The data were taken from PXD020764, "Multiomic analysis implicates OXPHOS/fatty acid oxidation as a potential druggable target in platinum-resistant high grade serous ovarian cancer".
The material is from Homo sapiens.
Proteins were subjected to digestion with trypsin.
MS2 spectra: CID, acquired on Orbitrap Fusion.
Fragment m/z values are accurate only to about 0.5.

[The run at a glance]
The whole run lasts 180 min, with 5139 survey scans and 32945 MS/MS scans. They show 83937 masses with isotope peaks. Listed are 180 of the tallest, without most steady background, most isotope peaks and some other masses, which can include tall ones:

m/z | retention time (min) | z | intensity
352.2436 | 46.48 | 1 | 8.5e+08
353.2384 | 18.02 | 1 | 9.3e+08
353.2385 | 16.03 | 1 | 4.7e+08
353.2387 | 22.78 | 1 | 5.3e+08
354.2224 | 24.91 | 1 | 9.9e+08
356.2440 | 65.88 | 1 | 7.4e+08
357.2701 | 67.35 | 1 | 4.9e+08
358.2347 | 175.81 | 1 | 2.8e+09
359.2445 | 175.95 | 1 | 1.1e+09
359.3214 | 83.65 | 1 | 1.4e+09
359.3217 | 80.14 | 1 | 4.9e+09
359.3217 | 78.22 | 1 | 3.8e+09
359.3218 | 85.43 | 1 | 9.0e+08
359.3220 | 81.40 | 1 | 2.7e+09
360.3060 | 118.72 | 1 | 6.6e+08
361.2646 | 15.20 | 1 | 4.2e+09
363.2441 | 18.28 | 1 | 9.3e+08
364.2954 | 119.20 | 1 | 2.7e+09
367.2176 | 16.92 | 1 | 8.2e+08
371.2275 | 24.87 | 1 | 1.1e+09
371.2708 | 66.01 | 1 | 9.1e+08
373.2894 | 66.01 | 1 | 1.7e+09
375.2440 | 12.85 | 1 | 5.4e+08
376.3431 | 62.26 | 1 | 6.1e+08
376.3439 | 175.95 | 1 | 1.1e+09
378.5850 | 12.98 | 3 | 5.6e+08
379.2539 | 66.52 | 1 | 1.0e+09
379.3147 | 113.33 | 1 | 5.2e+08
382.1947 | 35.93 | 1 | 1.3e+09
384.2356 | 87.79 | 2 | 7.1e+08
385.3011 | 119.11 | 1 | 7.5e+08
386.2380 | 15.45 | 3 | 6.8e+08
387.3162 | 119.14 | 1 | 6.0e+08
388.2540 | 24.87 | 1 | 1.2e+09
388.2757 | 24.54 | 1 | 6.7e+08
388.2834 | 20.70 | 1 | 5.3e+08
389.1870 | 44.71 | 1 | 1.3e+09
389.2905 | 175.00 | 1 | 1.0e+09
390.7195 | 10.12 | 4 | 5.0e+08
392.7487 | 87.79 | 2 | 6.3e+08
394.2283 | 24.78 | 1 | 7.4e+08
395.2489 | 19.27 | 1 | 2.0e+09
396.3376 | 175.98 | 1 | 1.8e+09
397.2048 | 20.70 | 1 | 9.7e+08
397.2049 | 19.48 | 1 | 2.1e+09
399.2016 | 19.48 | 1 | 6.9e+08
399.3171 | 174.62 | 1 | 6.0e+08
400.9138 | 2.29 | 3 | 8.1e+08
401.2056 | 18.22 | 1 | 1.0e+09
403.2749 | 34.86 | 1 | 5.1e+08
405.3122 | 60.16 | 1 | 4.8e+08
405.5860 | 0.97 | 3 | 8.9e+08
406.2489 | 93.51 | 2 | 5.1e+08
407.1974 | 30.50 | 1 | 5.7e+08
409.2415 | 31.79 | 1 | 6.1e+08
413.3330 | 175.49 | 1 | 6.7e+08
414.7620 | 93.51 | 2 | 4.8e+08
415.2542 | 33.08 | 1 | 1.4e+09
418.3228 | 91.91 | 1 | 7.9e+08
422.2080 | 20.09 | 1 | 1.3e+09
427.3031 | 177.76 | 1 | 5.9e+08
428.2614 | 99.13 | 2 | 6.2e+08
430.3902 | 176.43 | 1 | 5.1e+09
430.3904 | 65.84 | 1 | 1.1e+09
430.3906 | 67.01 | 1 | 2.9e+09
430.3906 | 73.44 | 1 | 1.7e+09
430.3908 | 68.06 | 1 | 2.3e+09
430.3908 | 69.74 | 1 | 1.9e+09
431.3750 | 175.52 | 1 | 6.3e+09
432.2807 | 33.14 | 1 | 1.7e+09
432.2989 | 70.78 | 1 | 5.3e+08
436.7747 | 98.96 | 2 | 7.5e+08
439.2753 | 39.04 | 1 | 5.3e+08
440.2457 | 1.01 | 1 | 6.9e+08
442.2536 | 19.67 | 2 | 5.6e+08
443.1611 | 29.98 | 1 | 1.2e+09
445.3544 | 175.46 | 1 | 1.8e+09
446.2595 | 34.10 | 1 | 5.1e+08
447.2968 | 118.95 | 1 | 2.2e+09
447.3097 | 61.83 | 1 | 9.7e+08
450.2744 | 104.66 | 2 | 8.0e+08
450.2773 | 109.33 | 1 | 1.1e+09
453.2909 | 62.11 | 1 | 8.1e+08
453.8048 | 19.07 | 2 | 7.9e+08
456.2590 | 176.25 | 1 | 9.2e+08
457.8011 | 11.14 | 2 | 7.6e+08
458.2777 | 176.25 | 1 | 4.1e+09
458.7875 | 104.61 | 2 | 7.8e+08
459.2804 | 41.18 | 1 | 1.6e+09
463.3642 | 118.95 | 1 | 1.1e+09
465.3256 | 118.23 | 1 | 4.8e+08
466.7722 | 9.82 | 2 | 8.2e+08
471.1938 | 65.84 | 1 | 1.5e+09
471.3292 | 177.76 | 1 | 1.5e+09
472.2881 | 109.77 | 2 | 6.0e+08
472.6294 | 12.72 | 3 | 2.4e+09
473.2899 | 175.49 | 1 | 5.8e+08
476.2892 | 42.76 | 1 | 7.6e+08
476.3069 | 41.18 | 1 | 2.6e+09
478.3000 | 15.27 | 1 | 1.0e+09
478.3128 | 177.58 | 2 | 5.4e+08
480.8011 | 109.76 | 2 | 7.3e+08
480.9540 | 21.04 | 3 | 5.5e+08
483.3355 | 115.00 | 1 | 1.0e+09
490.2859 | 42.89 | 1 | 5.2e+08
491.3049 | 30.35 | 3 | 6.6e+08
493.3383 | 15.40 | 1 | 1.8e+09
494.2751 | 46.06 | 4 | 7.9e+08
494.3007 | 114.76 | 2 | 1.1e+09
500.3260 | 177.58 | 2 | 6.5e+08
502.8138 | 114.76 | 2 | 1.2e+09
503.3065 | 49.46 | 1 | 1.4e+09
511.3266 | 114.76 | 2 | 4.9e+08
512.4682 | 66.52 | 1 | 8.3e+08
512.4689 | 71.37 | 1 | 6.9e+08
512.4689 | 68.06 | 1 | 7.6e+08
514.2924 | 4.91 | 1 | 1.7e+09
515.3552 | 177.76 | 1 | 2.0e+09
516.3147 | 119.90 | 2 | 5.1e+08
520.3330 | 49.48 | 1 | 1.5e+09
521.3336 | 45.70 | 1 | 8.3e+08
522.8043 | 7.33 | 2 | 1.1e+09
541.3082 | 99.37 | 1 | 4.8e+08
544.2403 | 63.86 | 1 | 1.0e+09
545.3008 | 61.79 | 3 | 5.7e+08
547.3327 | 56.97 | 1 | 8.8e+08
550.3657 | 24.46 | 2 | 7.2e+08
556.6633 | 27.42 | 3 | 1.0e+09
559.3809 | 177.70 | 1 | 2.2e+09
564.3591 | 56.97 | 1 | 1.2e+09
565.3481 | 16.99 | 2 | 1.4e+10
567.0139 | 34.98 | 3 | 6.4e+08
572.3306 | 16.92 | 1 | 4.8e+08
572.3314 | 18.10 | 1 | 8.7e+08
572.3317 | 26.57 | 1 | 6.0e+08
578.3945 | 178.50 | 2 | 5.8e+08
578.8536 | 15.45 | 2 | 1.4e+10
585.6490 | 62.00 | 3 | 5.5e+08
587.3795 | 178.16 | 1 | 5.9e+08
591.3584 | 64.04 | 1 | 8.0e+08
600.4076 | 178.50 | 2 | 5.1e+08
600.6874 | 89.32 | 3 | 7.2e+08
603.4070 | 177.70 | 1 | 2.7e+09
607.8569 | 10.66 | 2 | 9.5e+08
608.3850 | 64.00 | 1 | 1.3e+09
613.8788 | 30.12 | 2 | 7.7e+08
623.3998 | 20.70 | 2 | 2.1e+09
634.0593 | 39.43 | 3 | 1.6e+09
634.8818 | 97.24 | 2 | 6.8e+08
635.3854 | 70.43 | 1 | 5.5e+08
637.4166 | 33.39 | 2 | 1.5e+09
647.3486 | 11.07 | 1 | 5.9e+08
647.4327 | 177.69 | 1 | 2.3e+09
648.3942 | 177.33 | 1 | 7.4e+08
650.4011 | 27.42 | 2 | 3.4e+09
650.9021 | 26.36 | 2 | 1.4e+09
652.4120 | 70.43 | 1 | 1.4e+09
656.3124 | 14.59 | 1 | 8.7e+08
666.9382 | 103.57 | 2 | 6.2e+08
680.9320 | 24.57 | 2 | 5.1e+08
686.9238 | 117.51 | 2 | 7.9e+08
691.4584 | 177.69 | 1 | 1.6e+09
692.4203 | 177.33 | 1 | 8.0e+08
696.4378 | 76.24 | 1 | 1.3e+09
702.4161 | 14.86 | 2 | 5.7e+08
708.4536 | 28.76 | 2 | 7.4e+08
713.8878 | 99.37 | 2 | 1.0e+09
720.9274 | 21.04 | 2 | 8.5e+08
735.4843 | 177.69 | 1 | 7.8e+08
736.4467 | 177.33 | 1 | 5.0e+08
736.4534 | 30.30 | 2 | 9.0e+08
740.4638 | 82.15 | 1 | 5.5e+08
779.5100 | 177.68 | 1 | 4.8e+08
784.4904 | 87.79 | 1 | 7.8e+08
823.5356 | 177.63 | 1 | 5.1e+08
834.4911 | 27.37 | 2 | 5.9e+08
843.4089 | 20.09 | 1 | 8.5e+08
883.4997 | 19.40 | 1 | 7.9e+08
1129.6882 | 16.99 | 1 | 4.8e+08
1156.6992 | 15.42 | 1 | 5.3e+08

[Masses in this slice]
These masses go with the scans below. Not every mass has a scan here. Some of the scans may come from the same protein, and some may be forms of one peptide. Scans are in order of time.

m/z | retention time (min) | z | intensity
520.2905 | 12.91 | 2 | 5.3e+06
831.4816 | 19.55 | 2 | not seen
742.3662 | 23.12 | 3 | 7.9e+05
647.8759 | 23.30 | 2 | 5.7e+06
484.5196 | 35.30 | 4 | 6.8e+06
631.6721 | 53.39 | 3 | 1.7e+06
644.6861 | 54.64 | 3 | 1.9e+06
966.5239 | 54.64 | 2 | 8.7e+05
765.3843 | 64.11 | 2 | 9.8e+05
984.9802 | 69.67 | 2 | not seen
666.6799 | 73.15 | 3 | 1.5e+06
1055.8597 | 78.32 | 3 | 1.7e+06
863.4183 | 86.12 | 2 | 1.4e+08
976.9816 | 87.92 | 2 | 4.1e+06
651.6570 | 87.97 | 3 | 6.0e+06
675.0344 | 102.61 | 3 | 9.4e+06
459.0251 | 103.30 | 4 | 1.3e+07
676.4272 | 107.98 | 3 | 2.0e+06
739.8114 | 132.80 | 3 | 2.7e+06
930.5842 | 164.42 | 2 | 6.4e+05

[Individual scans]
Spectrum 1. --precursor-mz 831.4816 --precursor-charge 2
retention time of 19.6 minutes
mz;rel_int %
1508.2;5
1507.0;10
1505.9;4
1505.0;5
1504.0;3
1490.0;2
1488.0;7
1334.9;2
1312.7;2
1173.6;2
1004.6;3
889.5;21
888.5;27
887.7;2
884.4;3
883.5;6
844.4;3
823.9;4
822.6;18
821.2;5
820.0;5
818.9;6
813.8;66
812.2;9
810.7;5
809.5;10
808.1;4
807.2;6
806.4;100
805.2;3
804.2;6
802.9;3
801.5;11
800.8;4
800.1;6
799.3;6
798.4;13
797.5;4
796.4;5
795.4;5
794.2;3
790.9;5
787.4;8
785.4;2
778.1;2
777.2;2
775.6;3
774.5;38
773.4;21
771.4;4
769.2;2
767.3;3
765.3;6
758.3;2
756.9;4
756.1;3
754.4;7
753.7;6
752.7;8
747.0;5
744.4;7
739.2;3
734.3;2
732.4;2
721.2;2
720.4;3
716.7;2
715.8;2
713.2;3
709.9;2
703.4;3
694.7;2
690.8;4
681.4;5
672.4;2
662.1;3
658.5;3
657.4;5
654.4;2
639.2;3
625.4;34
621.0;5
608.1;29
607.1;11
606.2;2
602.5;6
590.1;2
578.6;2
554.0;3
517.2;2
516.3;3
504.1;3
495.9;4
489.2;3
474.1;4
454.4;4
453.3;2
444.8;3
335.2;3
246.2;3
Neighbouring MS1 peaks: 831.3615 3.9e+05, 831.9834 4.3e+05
Peptide candidates:
1) [+229.1629]-AK[+229.1629]DDATLSGK[+42.0106]R, 99%
From: 28 kDa heat- and acid-stable phosphoprotein (PDAP1, Q13442)
Assignments: 489.2 is y4 | 703.4 is y6 +TL | 774.5 is y7 +A | 889.5 is y8 +D | 1004.6 is y9 +D | 658.5 is b2 +[+229.1629]-AK[+229.1629] | 773.4 is b3 +D | 888.5 is b4 +D | 822.6 is precursor-H2O(2+) | 775.6 is y7 iso1

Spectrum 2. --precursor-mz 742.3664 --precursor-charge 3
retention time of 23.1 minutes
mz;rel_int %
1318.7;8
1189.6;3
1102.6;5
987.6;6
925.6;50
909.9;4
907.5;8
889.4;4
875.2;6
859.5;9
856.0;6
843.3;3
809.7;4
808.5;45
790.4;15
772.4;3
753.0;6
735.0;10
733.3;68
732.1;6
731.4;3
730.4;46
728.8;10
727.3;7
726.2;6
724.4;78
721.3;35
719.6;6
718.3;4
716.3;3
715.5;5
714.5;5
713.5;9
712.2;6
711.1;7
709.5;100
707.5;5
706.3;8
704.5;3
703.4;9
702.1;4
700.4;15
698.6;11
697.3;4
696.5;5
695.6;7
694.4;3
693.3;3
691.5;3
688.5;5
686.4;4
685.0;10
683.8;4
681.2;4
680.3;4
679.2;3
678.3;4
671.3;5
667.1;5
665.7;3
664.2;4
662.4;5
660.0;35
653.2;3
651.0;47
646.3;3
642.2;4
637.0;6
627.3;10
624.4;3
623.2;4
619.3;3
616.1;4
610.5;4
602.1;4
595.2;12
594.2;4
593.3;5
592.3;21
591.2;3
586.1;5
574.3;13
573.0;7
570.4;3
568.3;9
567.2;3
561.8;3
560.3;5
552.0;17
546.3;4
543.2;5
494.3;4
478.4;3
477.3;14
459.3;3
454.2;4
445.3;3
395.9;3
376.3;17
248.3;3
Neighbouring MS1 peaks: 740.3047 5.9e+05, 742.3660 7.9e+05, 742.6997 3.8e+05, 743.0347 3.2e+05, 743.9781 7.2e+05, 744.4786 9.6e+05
Peptide candidates:
1) [+229.1629]-NSEK[+42.0106]EQDSEVSEDTK[+229.1629], 99%
From: SWI/SNF complex subunit SMARCC1 (SMARCC1, Q92922)
Assignments: 376.3 is y1 +K[+229.1629] | 477.3 is y2 +T | 592.3 is y3 +D | 721.3 is y4 +E | 808.5 is y5 +S | 907.5 is y6 +V | 683.8 is y10(2+) | 560.3 is b3 +[+229.1629]-NSE | 730.4 is b4 +K[+42.0106] | 859.5 is b5 +E | 987.6 is b6 +Q | 1102.6 is b7 +D | 552.0 is b7(2+) | 1189.6 is b8 +S | 595.2 is b8(2+) | 1318.7 is b9 +E | 660.0 is b9(2+) | 709.5 is b10(2+) +V | 925.6 is b14(2+) | 459.3 is y2-H2O | 574.3 is y3-H2O | 703.4 is y4-H2O | 790.4 is y5-H2O | 651.0 is b9-H2O(2+) | 700.4 is b10-H2O(2+) | 478.4 is y2 iso1 | 593.3 is y3 iso1 | 704.5 is y4-H2O iso1 | 731.4 is b4 iso1

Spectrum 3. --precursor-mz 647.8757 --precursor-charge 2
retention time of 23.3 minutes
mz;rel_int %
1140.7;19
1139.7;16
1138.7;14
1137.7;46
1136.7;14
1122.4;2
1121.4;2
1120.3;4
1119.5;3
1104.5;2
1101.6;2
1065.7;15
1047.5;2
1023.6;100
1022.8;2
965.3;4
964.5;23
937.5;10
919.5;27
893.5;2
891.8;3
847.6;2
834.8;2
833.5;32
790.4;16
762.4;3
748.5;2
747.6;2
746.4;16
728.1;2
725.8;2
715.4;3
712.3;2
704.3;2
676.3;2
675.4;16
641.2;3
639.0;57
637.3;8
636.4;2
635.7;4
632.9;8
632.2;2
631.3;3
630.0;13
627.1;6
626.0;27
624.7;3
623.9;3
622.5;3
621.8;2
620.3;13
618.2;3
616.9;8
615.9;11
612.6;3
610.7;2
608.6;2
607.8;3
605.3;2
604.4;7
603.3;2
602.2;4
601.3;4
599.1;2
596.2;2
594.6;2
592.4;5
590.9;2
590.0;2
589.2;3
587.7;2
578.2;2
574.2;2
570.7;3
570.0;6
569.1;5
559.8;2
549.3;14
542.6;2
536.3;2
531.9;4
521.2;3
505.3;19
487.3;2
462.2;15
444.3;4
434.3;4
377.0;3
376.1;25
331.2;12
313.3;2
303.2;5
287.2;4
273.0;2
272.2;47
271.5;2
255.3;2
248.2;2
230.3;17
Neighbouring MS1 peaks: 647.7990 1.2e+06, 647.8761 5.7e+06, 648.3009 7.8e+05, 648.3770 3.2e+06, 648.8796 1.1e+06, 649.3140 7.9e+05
Peptide candidates:
1) [+229.1629]-TMSAK[+42.0106]EK[+229.1629], 99%
From: High mobility group protein B1 (HMGB1, P09429) (or a close relative)
Assignments: 376.1 is y1 +K[+229.1629] | 505.3 is y2 +E | 675.4 is y3 +K[+42.0106] | 746.4 is y4 +A | 833.5 is y5 +S | 964.5 is y6 +M | 331.2 is b1 +[+229.1629]-T | 462.2 is b2 +M | 549.3 is b3 +S | 620.3 is b4 +A | 790.4 is b5 +K[+42.0106] | 919.5 is b6 +E | 444.3 is b2-H2O | 303.2 is a1 | 434.3 is a2 | 762.4 is a5 | 639.0 is precursor-H2O(2+) | 377.0 is y1 iso1 | 676.3 is y3 iso1 | 747.6 is y4 iso1 | 965.3 is y6 iso1

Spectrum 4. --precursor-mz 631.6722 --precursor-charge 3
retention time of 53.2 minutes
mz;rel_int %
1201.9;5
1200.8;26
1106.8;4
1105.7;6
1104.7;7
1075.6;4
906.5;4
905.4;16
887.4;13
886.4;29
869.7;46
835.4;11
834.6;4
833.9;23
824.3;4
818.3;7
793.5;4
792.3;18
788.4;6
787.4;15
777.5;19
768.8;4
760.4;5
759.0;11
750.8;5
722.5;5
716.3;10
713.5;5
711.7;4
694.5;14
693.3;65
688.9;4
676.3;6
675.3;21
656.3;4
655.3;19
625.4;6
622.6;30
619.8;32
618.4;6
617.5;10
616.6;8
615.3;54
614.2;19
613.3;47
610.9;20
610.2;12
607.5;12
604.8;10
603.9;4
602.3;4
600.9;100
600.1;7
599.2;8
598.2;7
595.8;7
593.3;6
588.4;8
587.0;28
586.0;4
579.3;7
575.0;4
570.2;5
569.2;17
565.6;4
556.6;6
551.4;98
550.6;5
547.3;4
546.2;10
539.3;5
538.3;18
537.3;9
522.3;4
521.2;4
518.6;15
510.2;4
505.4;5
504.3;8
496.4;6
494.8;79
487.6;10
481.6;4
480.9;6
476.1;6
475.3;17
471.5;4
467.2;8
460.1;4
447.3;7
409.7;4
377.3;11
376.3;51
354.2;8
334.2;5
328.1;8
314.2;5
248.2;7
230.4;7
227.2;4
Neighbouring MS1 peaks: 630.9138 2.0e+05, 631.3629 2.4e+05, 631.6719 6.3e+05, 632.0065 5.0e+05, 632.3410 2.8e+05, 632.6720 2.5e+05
Peptide candidates:
1) [+229.1629]-C[+57.0215]GAHYK[+42.0106]LVPQQLAH, 99%
From: Cytochrome c oxidase subunit 5B, mitochondrial (COX5B, P10606)
Assignments: 227.2 is y2 +AH | 693.3 is y6 | 792.3 is y7 +V | 905.4 is y8 +L | 1075.6 is y9 +K[+42.0106] | 538.3 is y9(2+) | 619.8 is y10(2+) +Y | 447.3 is b2 +[+229.1629]-C[+57.0215]G | 655.3 is b4 +AH | 818.3 is b5 +Y | 494.8 is b6(2+) +K[+42.0106] | 551.4 is b7(2+) +L | 600.9 is b8(2+) +V | 713.5 is b10(2+) +PQ | 777.5 is b11(2+) +Q | 833.9 is b12(2+) +L | 869.7 is b13(2+) +A | 675.3 is y6-H2O | 656.3 is b4 iso1 | 694.5 is y6 iso1 | 906.5 is y8 iso1

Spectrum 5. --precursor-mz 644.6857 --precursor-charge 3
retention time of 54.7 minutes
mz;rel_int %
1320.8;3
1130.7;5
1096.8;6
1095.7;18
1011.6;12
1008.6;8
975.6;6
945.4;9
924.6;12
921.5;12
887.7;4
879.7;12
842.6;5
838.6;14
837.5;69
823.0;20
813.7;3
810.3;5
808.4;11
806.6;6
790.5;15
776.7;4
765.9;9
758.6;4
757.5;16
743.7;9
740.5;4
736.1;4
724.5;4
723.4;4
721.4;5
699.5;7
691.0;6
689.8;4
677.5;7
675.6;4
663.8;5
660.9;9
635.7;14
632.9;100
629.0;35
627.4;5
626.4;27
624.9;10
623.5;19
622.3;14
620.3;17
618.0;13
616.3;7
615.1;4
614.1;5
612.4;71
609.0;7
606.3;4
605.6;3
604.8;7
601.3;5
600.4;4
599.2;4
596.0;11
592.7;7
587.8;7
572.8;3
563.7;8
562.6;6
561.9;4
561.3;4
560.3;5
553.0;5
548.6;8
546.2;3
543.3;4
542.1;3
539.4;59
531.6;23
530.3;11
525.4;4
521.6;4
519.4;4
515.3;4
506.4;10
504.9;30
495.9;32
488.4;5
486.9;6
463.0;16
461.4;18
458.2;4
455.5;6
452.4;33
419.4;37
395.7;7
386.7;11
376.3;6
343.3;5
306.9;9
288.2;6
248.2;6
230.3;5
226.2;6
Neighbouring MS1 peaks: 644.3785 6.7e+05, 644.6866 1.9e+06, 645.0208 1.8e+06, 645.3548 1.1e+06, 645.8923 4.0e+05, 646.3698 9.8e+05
Peptide candidates:
1) [+229.1629]-AMSTTSISSPQPGK[+42.0106]LR, 99%
From: Drebrin-like protein (DBNL, Q9UJU6)
Assignments: 288.2 is y2 +LR | 515.3 is y4 +GK[+42.0106] | 612.4 is y5 +P | 306.9 is y5(2+) | 740.5 is y6 +Q | 837.5 is y7 +P | 419.4 is y7(2+) | 924.6 is y8 +S | 463.0 is y8(2+) | 1011.6 is y9 +S | 506.4 is y9(2+) | 606.3 is y11(2+) +SI | 519.4 is b3 +[+229.1629]-AMS | 620.3 is b4 +T | 721.4 is b5 +T | 808.4 is b6 +S | 921.5 is b7 +I | 461.4 is b7(2+) | 1008.6 is b8 +S | 504.9 is b8(2+) | 1095.7 is b9 +S | 548.6 is b9(2+) | 1320.8 is b11 +PQ | 660.9 is b11(2+) | 823.0 is b14(2+) +PGK[+42.0106] | 879.7 is b15(2+) +L | 723.4 is y6-NH3 | 790.5 is b6-H2O | 495.9 is b8-H2O(2+) | 539.4 is b9-H2O(2+) | 838.6 is y7 iso1 | 1096.8 is b9 iso1

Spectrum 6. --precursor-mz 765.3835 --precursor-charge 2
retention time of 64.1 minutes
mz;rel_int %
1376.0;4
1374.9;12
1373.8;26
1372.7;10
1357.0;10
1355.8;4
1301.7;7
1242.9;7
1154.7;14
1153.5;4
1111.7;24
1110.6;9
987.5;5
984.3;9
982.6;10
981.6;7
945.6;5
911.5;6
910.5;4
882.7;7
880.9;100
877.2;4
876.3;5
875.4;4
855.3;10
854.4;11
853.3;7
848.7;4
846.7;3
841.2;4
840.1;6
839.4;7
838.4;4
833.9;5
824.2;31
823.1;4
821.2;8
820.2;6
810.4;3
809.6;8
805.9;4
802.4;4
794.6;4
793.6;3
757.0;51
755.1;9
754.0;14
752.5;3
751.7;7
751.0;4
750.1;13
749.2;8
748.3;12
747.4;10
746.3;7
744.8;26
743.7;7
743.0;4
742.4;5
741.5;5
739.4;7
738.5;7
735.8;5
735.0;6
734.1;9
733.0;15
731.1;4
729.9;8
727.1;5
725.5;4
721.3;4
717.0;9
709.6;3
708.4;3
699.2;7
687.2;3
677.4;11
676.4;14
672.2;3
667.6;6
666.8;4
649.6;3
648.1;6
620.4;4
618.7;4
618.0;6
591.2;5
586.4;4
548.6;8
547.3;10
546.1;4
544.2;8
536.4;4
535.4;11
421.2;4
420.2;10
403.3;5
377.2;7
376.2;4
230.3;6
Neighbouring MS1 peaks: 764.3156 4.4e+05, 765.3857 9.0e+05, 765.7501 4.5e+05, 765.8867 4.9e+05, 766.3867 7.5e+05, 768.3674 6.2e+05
Peptide candidates:
1) [+229.1629]-FK[+42.0106]ESFAEMNR, 98%
From: Cytochrome c oxidase subunit 4 isoform 1, mitochondrial (COX4I1, P13073)
Assignments: 420.2 is y3 +MNR | 854.4 is y7 | 1153.5 is y9 +K[+42.0106]E | 377.2 is b1 +[+229.1629]-F | 547.3 is b2 +K[+42.0106] | 676.4 is b3 +E | 910.5 is b5 +SF | 981.6 is b6 +A | 1110.6 is b7 +E | 1355.8 is b9 +MN | 746.3 is b4-NH3 | 421.2 is y3 iso1

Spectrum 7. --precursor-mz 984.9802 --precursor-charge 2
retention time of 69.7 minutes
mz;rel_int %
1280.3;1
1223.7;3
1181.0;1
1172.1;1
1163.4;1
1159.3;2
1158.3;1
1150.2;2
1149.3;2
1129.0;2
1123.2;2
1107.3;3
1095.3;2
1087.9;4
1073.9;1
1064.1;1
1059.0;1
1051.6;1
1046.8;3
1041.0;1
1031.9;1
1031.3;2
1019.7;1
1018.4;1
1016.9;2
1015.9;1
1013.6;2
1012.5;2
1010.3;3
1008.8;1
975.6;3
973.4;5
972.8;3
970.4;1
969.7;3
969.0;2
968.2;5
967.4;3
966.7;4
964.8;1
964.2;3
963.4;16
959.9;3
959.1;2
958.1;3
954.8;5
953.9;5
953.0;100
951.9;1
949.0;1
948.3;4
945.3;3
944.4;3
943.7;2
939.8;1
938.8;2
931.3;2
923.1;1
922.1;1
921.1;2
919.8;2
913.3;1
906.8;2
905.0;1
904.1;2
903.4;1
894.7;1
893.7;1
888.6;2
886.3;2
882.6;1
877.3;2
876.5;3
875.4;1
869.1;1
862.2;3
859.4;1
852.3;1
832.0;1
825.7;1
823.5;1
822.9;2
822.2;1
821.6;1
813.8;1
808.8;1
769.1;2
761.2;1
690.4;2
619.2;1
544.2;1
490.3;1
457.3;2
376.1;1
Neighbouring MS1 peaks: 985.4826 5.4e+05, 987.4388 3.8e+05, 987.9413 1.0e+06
Peptide candidates:
1) [+229.1629]-GK[+42.0106]M[+15.9949]SSYAFFVQTC[+57.0215]R, 60%
From: High mobility group protein B1 (HMGB1, P09429) (or a close relative), if the peptide is right
Assignments: 1012.5 is b7

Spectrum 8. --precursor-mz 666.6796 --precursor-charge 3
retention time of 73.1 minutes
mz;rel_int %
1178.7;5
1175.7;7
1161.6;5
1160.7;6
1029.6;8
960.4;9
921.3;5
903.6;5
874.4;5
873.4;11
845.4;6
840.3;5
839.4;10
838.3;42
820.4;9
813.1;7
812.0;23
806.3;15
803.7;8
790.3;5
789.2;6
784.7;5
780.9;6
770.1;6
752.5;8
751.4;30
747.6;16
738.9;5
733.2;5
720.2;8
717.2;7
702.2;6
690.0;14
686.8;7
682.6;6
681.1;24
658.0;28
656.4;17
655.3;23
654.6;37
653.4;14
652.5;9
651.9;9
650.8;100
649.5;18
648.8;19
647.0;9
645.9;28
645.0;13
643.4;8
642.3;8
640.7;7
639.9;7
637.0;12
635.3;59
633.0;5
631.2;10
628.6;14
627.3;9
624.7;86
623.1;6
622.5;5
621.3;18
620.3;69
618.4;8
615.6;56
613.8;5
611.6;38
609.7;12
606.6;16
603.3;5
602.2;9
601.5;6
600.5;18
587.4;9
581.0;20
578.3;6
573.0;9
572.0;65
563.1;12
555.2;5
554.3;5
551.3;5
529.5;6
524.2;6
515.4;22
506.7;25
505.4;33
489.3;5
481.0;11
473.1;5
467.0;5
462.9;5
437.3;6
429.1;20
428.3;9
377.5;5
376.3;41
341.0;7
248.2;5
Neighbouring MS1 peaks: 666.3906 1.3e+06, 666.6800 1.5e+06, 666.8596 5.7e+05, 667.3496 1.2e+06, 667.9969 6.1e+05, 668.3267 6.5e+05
Peptide candidates:
1) [+229.1629]-EK[+42.0106]ASWSSLSMDEK[+229.1629], 99%
From: Cytochrome c oxidase subunit 4 isoform 1, mitochondrial (COX4I1, P13073)
Assignments: 376.3 is y1 +K[+229.1629] | 505.4 is y2 +E | 620.3 is y3 +D | 751.4 is y4 +M | 838.3 is y5 +S | 600.5 is b3 +[+229.1629]-EK[+42.0106]A | 873.4 is b5 +SW | 437.3 is b5(2+) | 960.4 is b6 +S | 481.0 is b6(2+) | 1160.7 is b8 +SL | 581.0 is b8(2+) | 624.7 is b9(2+) +S | 690.0 is b10(2+) +M | 747.6 is b11(2+) +D | 1029.6 is b7-H2O | 515.4 is b7-H2O(2+) | 572.0 is b8-H2O(2+) | 615.6 is b9-H2O(2+) | 681.1 is b10-H2O(2+) | 820.4 is y12(2+) or y5-H2O | 377.5 is y1 iso1 | 601.5 is b3 iso1 | 621.3 is y3 iso1 | 752.5 is y4 iso1 | 839.4 is y5 iso1 | 874.4 is b5 iso1 | 1161.6 is b8 iso1

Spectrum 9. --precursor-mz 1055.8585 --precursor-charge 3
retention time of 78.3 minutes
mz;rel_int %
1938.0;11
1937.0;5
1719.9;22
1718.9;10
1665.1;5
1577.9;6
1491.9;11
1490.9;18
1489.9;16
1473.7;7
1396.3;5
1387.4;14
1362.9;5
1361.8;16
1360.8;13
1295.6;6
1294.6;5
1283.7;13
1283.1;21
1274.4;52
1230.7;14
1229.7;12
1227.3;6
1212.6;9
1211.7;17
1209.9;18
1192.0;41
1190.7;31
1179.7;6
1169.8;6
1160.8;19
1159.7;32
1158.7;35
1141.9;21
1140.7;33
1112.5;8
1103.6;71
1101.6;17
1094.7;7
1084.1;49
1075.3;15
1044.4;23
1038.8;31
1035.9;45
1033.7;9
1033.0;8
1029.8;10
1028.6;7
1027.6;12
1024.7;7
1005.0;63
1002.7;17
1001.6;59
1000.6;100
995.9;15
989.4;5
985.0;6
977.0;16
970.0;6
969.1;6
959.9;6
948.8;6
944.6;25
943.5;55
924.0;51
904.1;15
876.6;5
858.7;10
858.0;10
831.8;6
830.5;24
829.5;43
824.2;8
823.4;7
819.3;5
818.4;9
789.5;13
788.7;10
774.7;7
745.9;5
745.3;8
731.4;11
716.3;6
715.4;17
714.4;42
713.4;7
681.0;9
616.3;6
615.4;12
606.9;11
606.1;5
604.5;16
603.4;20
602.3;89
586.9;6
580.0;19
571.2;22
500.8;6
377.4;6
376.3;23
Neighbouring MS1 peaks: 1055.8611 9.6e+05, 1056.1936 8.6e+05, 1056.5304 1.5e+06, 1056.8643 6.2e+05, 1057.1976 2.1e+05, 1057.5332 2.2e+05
Peptide candidates:
1) [+229.1629]-ASGK[+42.0106]VDPTYGLESSC[+57.0215]IAGTGPDEPEK[+229.1629], 99%
From: SWI/SNF complex subunit SMARCC1 (SMARCC1, Q92922)
Assignments: 376.3 is y1 +K[+229.1629] | 602.3 is y3 +PE | 731.4 is y4 +E | 943.5 is y6 +PD | 1000.6 is y7 +G | 500.8 is y7(2+) | 1101.6 is y8 +T | 1158.7 is y9 +G | 580.0 is y9(2+) | 615.4 is b4 | 714.4 is b5 +V | 829.5 is b6 +D | 1027.6 is b8 +PT | 1190.7 is b9 +Y | 1360.8 is b11 +GL | 681.0 is b11(2+) | 1489.9 is b12 +E | 745.3 is b12(2+) | 1937.0 is b16 | 969.1 is b16(2+) | 1033.0 is b18(2+) +AG | 1283.1 is b23(2+) | 713.4 is y4-H2O | 1211.7 is y10-H2O | 1230.7 is b10-NH3 | 823.4 is b14-H2O(2+) | 1229.7 is y10 or b10-H2O | 377.4 is y1 iso1 | 603.4 is y3 iso1 | 616.3 is b4 iso1 | 715.4 is b5 iso1 | 830.5 is b6 iso1 | 944.6 is y6 iso1 | 1001.6 is y7 iso1 | 1028.6 is b8 iso1 | 1159.7 is y9 iso1 | 1212.6 is y10-H2O iso1 | 1490.9 is b12 iso1

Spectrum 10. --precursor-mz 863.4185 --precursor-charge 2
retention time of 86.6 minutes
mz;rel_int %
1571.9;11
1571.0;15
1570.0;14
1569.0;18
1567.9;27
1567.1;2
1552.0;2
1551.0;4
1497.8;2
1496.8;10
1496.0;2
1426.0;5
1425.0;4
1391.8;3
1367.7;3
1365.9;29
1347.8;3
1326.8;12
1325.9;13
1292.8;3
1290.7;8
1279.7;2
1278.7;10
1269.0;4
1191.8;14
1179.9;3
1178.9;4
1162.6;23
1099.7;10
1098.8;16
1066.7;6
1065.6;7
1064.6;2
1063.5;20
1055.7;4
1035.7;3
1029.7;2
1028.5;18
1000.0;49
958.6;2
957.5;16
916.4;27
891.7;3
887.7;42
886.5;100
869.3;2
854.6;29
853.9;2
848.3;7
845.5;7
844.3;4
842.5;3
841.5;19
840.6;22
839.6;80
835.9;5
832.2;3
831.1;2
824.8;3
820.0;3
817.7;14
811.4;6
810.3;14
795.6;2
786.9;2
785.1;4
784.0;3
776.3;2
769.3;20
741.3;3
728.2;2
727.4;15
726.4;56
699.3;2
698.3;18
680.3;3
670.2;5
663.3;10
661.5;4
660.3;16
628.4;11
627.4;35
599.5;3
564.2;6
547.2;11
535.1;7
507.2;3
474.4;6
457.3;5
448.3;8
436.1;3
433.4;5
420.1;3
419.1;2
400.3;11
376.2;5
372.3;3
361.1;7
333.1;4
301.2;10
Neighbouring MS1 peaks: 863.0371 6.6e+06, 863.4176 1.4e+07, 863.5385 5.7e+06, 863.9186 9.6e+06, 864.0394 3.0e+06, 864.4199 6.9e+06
Peptide candidates:
1) [+229.1629]-MSSYAFFVQTC[+57.0215]R, 99%
From: High mobility group protein B1 (HMGB1, P09429) (or a close relative)
Assignments: 436.1 is y3 +TC[+57.0215]R | 564.2 is y4 +Q | 663.3 is y5 +V | 810.3 is y6 +F | 957.5 is y7 +F | 1028.5 is y8 +A | 1278.7 is y10 +SY | 361.1 is b1 +[+229.1629]-M | 448.3 is b2 +S | 698.3 is b4 +SY | 769.3 is b5 +A | 916.4 is b6 +F | 1063.5 is b7 +F | 1162.6 is b8 +V | 1290.7 is b9 +Q | 1391.8 is b10 +T | 419.1 is y3-NH3 | 547.2 is y4-NH3 | 680.3 is b4-H2O | 333.1 is a1 | 854.6 is precursor-H2O(2+) | 699.3 is b4 iso1 | 811.4 is y6 iso1 | 958.6 is y7 iso1 | 1029.7 is y8 iso1 | 1064.6 is b7 iso1 | 1279.7 is y10 iso1

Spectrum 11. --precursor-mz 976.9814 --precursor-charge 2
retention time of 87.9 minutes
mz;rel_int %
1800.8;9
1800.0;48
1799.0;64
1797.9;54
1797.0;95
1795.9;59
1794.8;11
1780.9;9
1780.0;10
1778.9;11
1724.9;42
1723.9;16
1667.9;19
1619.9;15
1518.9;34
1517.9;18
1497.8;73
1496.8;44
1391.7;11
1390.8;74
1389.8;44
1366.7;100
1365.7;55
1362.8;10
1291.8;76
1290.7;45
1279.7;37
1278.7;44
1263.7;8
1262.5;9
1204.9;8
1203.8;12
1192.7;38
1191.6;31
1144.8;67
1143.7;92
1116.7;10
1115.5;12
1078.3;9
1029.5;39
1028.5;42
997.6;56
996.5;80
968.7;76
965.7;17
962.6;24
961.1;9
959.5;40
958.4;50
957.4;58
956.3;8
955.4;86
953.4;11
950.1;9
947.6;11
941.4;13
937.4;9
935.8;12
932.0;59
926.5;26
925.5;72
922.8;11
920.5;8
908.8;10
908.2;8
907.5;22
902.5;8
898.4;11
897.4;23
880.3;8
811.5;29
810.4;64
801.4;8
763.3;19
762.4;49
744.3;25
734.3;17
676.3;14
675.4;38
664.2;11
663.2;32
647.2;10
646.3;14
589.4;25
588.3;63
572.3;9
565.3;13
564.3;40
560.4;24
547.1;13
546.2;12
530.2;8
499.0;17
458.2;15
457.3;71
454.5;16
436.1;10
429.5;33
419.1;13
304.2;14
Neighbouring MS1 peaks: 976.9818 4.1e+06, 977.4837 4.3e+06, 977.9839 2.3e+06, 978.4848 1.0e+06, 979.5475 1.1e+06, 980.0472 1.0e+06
Against scan 10, the neutral mass is about 227.13 Da heavier. Recurring here: scan 10's y3, y4, y6, y7, y8 and y10. Shifted by that mass: scan 10's b1 to 588.3 (b3 here), b2 to 675.4 (b4 here), b4 to 925.5 (b6 here), b5 to 996.5 (b7 here), b6 to 1143.7 (b8 here).
Peptide candidates:
1) [+229.1629]-GK[+42.0106]MSSYAFFVQTC[+57.0215]R, 99%
From: High mobility group protein B1 (HMGB1, P09429) (or a close relative)
Assignments: 436.1 is y3 +TC[+57.0215]R | 564.3 is y4 +Q | 810.4 is y6 +FV | 957.4 is y7 +F | 1028.5 is y8 +A | 1191.6 is y9 +Y | 1278.7 is y10 +S | 1365.7 is y11 +S | 1496.8 is y12 +M | 457.3 is b2 +[+229.1629]-GK[+42.0106] | 588.3 is b3 +M | 675.4 is b4 +S | 762.4 is b5 +S | 925.5 is b6 +Y | 996.5 is b7 +A | 499.0 is b7(2+) | 1143.7 is b8 +F | 572.3 is b8(2+) | 1290.7 is b9 +F | 1389.8 is b10 +V | 1517.9 is b11 +Q | 1778.9 is b13 +TC[+57.0215] | 419.1 is y3-NH3 | 546.2 is y4-H2O | 744.3 is b5-H2O | 907.5 is b6-H2O | 429.5 is a2 | 560.4 is a3 | 897.4 is a6 | 458.2 is b2 iso1 | 565.3 is y4 iso1 | 589.4 is b3 iso1 | 676.3 is b4 iso1 | 763.3 is b5 iso1 | 811.5 is y6 iso1 | 926.5 is b6 iso1 | 997.6 is b7 iso1 | 1144.8 is b8 iso1 | 1279.7 is y10 iso1 | 1780.0 is b13 iso1

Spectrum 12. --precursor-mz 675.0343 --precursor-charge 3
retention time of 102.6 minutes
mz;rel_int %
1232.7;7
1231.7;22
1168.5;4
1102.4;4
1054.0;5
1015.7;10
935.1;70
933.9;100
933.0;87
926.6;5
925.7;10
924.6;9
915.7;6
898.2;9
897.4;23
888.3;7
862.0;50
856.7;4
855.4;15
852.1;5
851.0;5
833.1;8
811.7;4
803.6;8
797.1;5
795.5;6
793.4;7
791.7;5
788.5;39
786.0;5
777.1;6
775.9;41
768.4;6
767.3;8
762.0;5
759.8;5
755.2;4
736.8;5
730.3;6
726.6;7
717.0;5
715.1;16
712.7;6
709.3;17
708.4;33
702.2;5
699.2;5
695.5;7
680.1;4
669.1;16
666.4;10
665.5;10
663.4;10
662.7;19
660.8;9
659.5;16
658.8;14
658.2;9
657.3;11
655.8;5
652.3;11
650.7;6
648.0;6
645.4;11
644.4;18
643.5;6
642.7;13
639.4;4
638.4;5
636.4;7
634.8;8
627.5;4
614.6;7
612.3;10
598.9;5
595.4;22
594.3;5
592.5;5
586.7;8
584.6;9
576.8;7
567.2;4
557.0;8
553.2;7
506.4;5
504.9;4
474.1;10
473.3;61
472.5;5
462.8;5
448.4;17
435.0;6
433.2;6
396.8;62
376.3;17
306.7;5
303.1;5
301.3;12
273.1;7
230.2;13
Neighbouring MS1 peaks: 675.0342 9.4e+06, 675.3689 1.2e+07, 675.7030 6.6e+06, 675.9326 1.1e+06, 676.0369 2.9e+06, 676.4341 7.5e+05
Peptide candidates:
1) [+229.1629]-AFFLFC[+57.0215]SEYRPK[+229.1629], 99%
From: High mobility group protein B1 (HMGB1, P09429) (or a close relative)
Assignments: 376.3 is y1 +K[+229.1629] | 473.3 is y2 +P | 396.8 is y4(2+) +YR | 504.9 is y6(2+) +SE | 1168.5 is y7 +C[+57.0215] | 658.8 is y8(2+) +F | 715.1 is y9(2+) +L | 788.5 is y10(2+) +F | 862.0 is y11(2+) +F | 301.3 is b1 +[+229.1629]-A | 448.4 is b2 +F | 595.4 is b3 +F | 708.4 is b4 +L | 855.4 is b5 +F | 1015.7 is b6 +C[+57.0215] | 1231.7 is b8 +SE | 775.9 is b10(2+) +YR | 669.1 is precursor-H2O(3+) | 474.1 is y2 iso1 | 709.3 is b4 iso1 | 1232.7 is b8 iso1

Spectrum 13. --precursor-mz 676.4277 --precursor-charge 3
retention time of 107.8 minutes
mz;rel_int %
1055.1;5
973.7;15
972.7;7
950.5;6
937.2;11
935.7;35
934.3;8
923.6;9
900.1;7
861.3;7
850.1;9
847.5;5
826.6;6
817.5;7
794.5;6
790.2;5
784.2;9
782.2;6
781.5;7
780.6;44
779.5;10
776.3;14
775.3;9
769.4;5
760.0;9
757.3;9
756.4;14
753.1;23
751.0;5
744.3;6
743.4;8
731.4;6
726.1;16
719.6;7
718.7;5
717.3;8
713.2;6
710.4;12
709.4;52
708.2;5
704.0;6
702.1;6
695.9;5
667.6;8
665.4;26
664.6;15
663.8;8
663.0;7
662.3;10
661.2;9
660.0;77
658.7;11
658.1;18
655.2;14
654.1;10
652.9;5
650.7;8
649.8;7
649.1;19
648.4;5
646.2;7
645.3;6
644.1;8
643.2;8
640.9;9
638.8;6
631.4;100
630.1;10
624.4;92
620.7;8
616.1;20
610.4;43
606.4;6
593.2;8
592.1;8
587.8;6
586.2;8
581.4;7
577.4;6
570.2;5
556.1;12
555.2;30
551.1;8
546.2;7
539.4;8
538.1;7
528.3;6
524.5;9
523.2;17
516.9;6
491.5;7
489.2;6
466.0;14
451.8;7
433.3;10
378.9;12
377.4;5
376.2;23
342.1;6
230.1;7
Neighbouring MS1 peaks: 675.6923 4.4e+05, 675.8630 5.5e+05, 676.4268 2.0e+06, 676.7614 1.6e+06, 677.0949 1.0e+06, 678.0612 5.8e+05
Peptide candidates:
1) [+229.1629]-K[+229.1629]FPVFK[+42.0106]AVSFK[+229.1629], 99%
From: Cystatin-B (CSTB, P04080)
Assignments: 376.2 is y1 +K[+229.1629] | 523.2 is y2 +F | 610.4 is y3 +S | 709.4 is y4 +V | 780.6 is y5 +A | 950.5 is y6 +K[+42.0106] | 466.0 is b4(2+) | 539.4 is b5(2+) +F | 624.4 is b6(2+) +K[+42.0106] | 660.0 is b7(2+) +A | 753.1 is b9(2+) +VS | 826.6 is b10(2+) +F | 377.4 is y1 iso1 | 710.4 is y4 iso1 | 781.5 is y5 iso1

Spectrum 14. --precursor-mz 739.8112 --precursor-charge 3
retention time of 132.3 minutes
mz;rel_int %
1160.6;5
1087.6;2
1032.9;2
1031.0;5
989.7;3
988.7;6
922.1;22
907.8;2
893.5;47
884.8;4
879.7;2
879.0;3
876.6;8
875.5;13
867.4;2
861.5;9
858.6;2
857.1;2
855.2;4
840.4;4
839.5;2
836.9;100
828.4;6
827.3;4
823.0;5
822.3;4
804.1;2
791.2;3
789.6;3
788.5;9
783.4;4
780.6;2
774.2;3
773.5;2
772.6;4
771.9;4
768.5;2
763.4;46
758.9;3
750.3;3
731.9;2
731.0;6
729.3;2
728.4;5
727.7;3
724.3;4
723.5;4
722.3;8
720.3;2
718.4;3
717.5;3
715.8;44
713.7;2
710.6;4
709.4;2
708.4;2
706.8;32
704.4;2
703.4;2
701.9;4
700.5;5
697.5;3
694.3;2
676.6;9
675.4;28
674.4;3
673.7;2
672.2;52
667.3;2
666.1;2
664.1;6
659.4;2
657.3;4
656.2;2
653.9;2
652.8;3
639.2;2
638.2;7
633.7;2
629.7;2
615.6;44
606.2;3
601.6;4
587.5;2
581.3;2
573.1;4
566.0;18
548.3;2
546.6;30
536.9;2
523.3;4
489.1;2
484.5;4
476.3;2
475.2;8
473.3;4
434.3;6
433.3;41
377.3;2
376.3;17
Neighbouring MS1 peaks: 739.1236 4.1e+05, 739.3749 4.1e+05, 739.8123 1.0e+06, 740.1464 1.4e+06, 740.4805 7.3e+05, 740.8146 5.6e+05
Peptide candidates:
1) [+229.1629]-K[+229.1629]IPGIYVLSLEIGK[+229.1629], 99%
From: Palmitoyl-protein thioesterase 1 (PPT1, P50897)
Assignments: 376.3 is y1 +K[+229.1629] | 433.3 is y2 +G | 546.6 is y3 +I | 675.4 is y4 +E | 788.5 is y5 +L | 875.5 is y6 +S | 988.7 is y7 +L | 587.5 is b1 +[+229.1629]-K[+229.1629] | 700.5 is b2 +I | 566.0 is b6(2+) | 615.6 is b7(2+) +V | 672.2 is b8(2+) +L | 715.8 is b9(2+) +S | 836.9 is b11(2+) +LE | 893.5 is b12(2+) +I | 377.3 is y1 iso1 | 434.3 is y2 iso1 | 676.6 is y4 iso1 | 789.6 is y5 iso1 | 876.6 is y6 iso1 | 989.7 is y7 iso1

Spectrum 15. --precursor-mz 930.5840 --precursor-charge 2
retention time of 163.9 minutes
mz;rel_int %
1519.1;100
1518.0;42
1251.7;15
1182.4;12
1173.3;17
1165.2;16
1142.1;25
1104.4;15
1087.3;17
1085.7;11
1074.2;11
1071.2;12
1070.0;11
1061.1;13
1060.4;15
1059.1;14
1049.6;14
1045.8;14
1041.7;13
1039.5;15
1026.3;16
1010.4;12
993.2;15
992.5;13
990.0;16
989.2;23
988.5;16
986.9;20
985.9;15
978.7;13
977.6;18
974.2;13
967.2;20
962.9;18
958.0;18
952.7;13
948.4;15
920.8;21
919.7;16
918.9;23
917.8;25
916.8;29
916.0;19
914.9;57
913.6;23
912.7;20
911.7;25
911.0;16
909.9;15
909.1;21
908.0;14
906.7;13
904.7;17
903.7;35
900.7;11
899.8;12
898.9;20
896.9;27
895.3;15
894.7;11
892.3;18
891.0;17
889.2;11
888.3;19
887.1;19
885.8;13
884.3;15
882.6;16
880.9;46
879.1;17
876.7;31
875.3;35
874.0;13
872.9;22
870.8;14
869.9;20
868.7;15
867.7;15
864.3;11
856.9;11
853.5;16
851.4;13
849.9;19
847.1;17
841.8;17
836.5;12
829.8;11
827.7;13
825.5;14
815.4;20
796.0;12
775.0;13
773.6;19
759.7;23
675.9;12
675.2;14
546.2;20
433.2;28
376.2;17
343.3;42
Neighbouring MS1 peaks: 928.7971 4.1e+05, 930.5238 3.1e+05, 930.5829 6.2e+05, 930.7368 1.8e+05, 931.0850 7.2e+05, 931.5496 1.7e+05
Against scan 14, the neutral mass is about 357.26 Da lighter. Recurring here: scan 14's y1, y2, y3, y6 and y7. Moved by the same mass: that scan's b2 to 343.3 (b1 here).
Peptide candidates:
1) [+229.1629]-IPGIYVLSLEIGK[+229.1629], 90%
From: Palmitoyl-protein thioesterase 1 (PPT1, P50897)
Assignments: 376.2 is y1 +K[+229.1629] | 433.2 is y2 +G | 546.2 is y3 +I | 875.3 is y6 +SLE | 988.5 is y7 +L | 1518.0 is y12 | 759.7 is y12(2+) | 343.3 is b1 +[+229.1629]-I | 773.6 is b5

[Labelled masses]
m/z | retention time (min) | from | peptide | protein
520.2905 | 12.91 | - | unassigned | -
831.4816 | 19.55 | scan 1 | [+229.1629]-AK[+229.1629]DDATLSGK[+42.0106]R | PDAP1
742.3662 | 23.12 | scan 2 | [+229.1629]-NSEK[+42.0106]EQDSEVSEDTK[+229.1629] | SMARCC1
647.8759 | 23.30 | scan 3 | [+229.1629]-TMSAK[+42.0106]EK[+229.1629] | HMGB1 (or a close relative)
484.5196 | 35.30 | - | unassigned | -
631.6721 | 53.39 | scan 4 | [+229.1629]-C[+57.0215]GAHYK[+42.0106]LVPQQLAH | COX5B
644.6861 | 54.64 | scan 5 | [+229.1629]-AMSTTSISSPQPGK[+42.0106]LR | DBNL
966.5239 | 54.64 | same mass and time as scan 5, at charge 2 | [+229.1629]-AMSTTSISSPQPGK[+42.0106]LR | DBNL
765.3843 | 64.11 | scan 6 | [+229.1629]-FK[+42.0106]ESFAEMNR | COX4I1
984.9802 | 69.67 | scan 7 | [+229.1629]-GK[+42.0106]M[+15.9949]SSYAFFVQTC[+57.0215]R (uncertain) | HMGB1 (or a close relative), if the peptide is right
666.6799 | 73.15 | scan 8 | [+229.1629]-EK[+42.0106]ASWSSLSMDEK[+229.1629] | COX4I1
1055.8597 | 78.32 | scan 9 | [+229.1629]-ASGK[+42.0106]VDPTYGLESSC[+57.0215]IAGTGPDEPEK[+229.1629] | SMARCC1
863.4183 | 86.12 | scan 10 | [+229.1629]-MSSYAFFVQTC[+57.0215]R | HMGB1 (or a close relative)
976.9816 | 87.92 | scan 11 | [+229.1629]-GK[+42.0106]MSSYAFFVQTC[+57.0215]R | HMGB1 (or a close relative)
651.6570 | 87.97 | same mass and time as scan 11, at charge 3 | [+229.1629]-GK[+42.0106]MSSYAFFVQTC[+57.0215]R | HMGB1 (or a close relative)
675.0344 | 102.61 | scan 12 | [+229.1629]-AFFLFC[+57.0215]SEYRPK[+229.1629] | HMGB1 (or a close relative)
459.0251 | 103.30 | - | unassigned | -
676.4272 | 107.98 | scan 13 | [+229.1629]-K[+229.1629]FPVFK[+42.0106]AVSFK[+229.1629] | CSTB
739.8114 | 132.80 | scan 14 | [+229.1629]-K[+229.1629]IPGIYVLSLEIGK[+229.1629] | PPT1
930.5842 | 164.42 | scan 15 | [+229.1629]-IPGIYVLSLEIGK[+229.1629] | PPT1

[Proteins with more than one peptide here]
- Scans 2 and 9: 2 peptides of SWI/SNF complex subunit SMARCC1 (SMARCC1, Q92922). These scans cover residues 747-772 and 815-829 of its 1105 residues.
- Scans 3, 10, 11 and 12: 4 peptides of High mobility group protein B1 (HMGB1, P09429). These scans cover residues 11-24, 51-57 and 101-112 of its 215 residues. Each could also come from a close relative. Scan 7 may belong here too.
- Scans 6 and 8: 2 peptides of Cytochrome c oxidase subunit 4 isoform 1, mitochondrial (COX4I1, P13073). These scans cover residues 66-78 and 86-95 of its 169 residues.
- Scans 14 and 15: 2 peptides of Palmitoyl-protein thioesterase 1 (PPT1, P50897). These scans cover residues 61-74 of its 306 residues.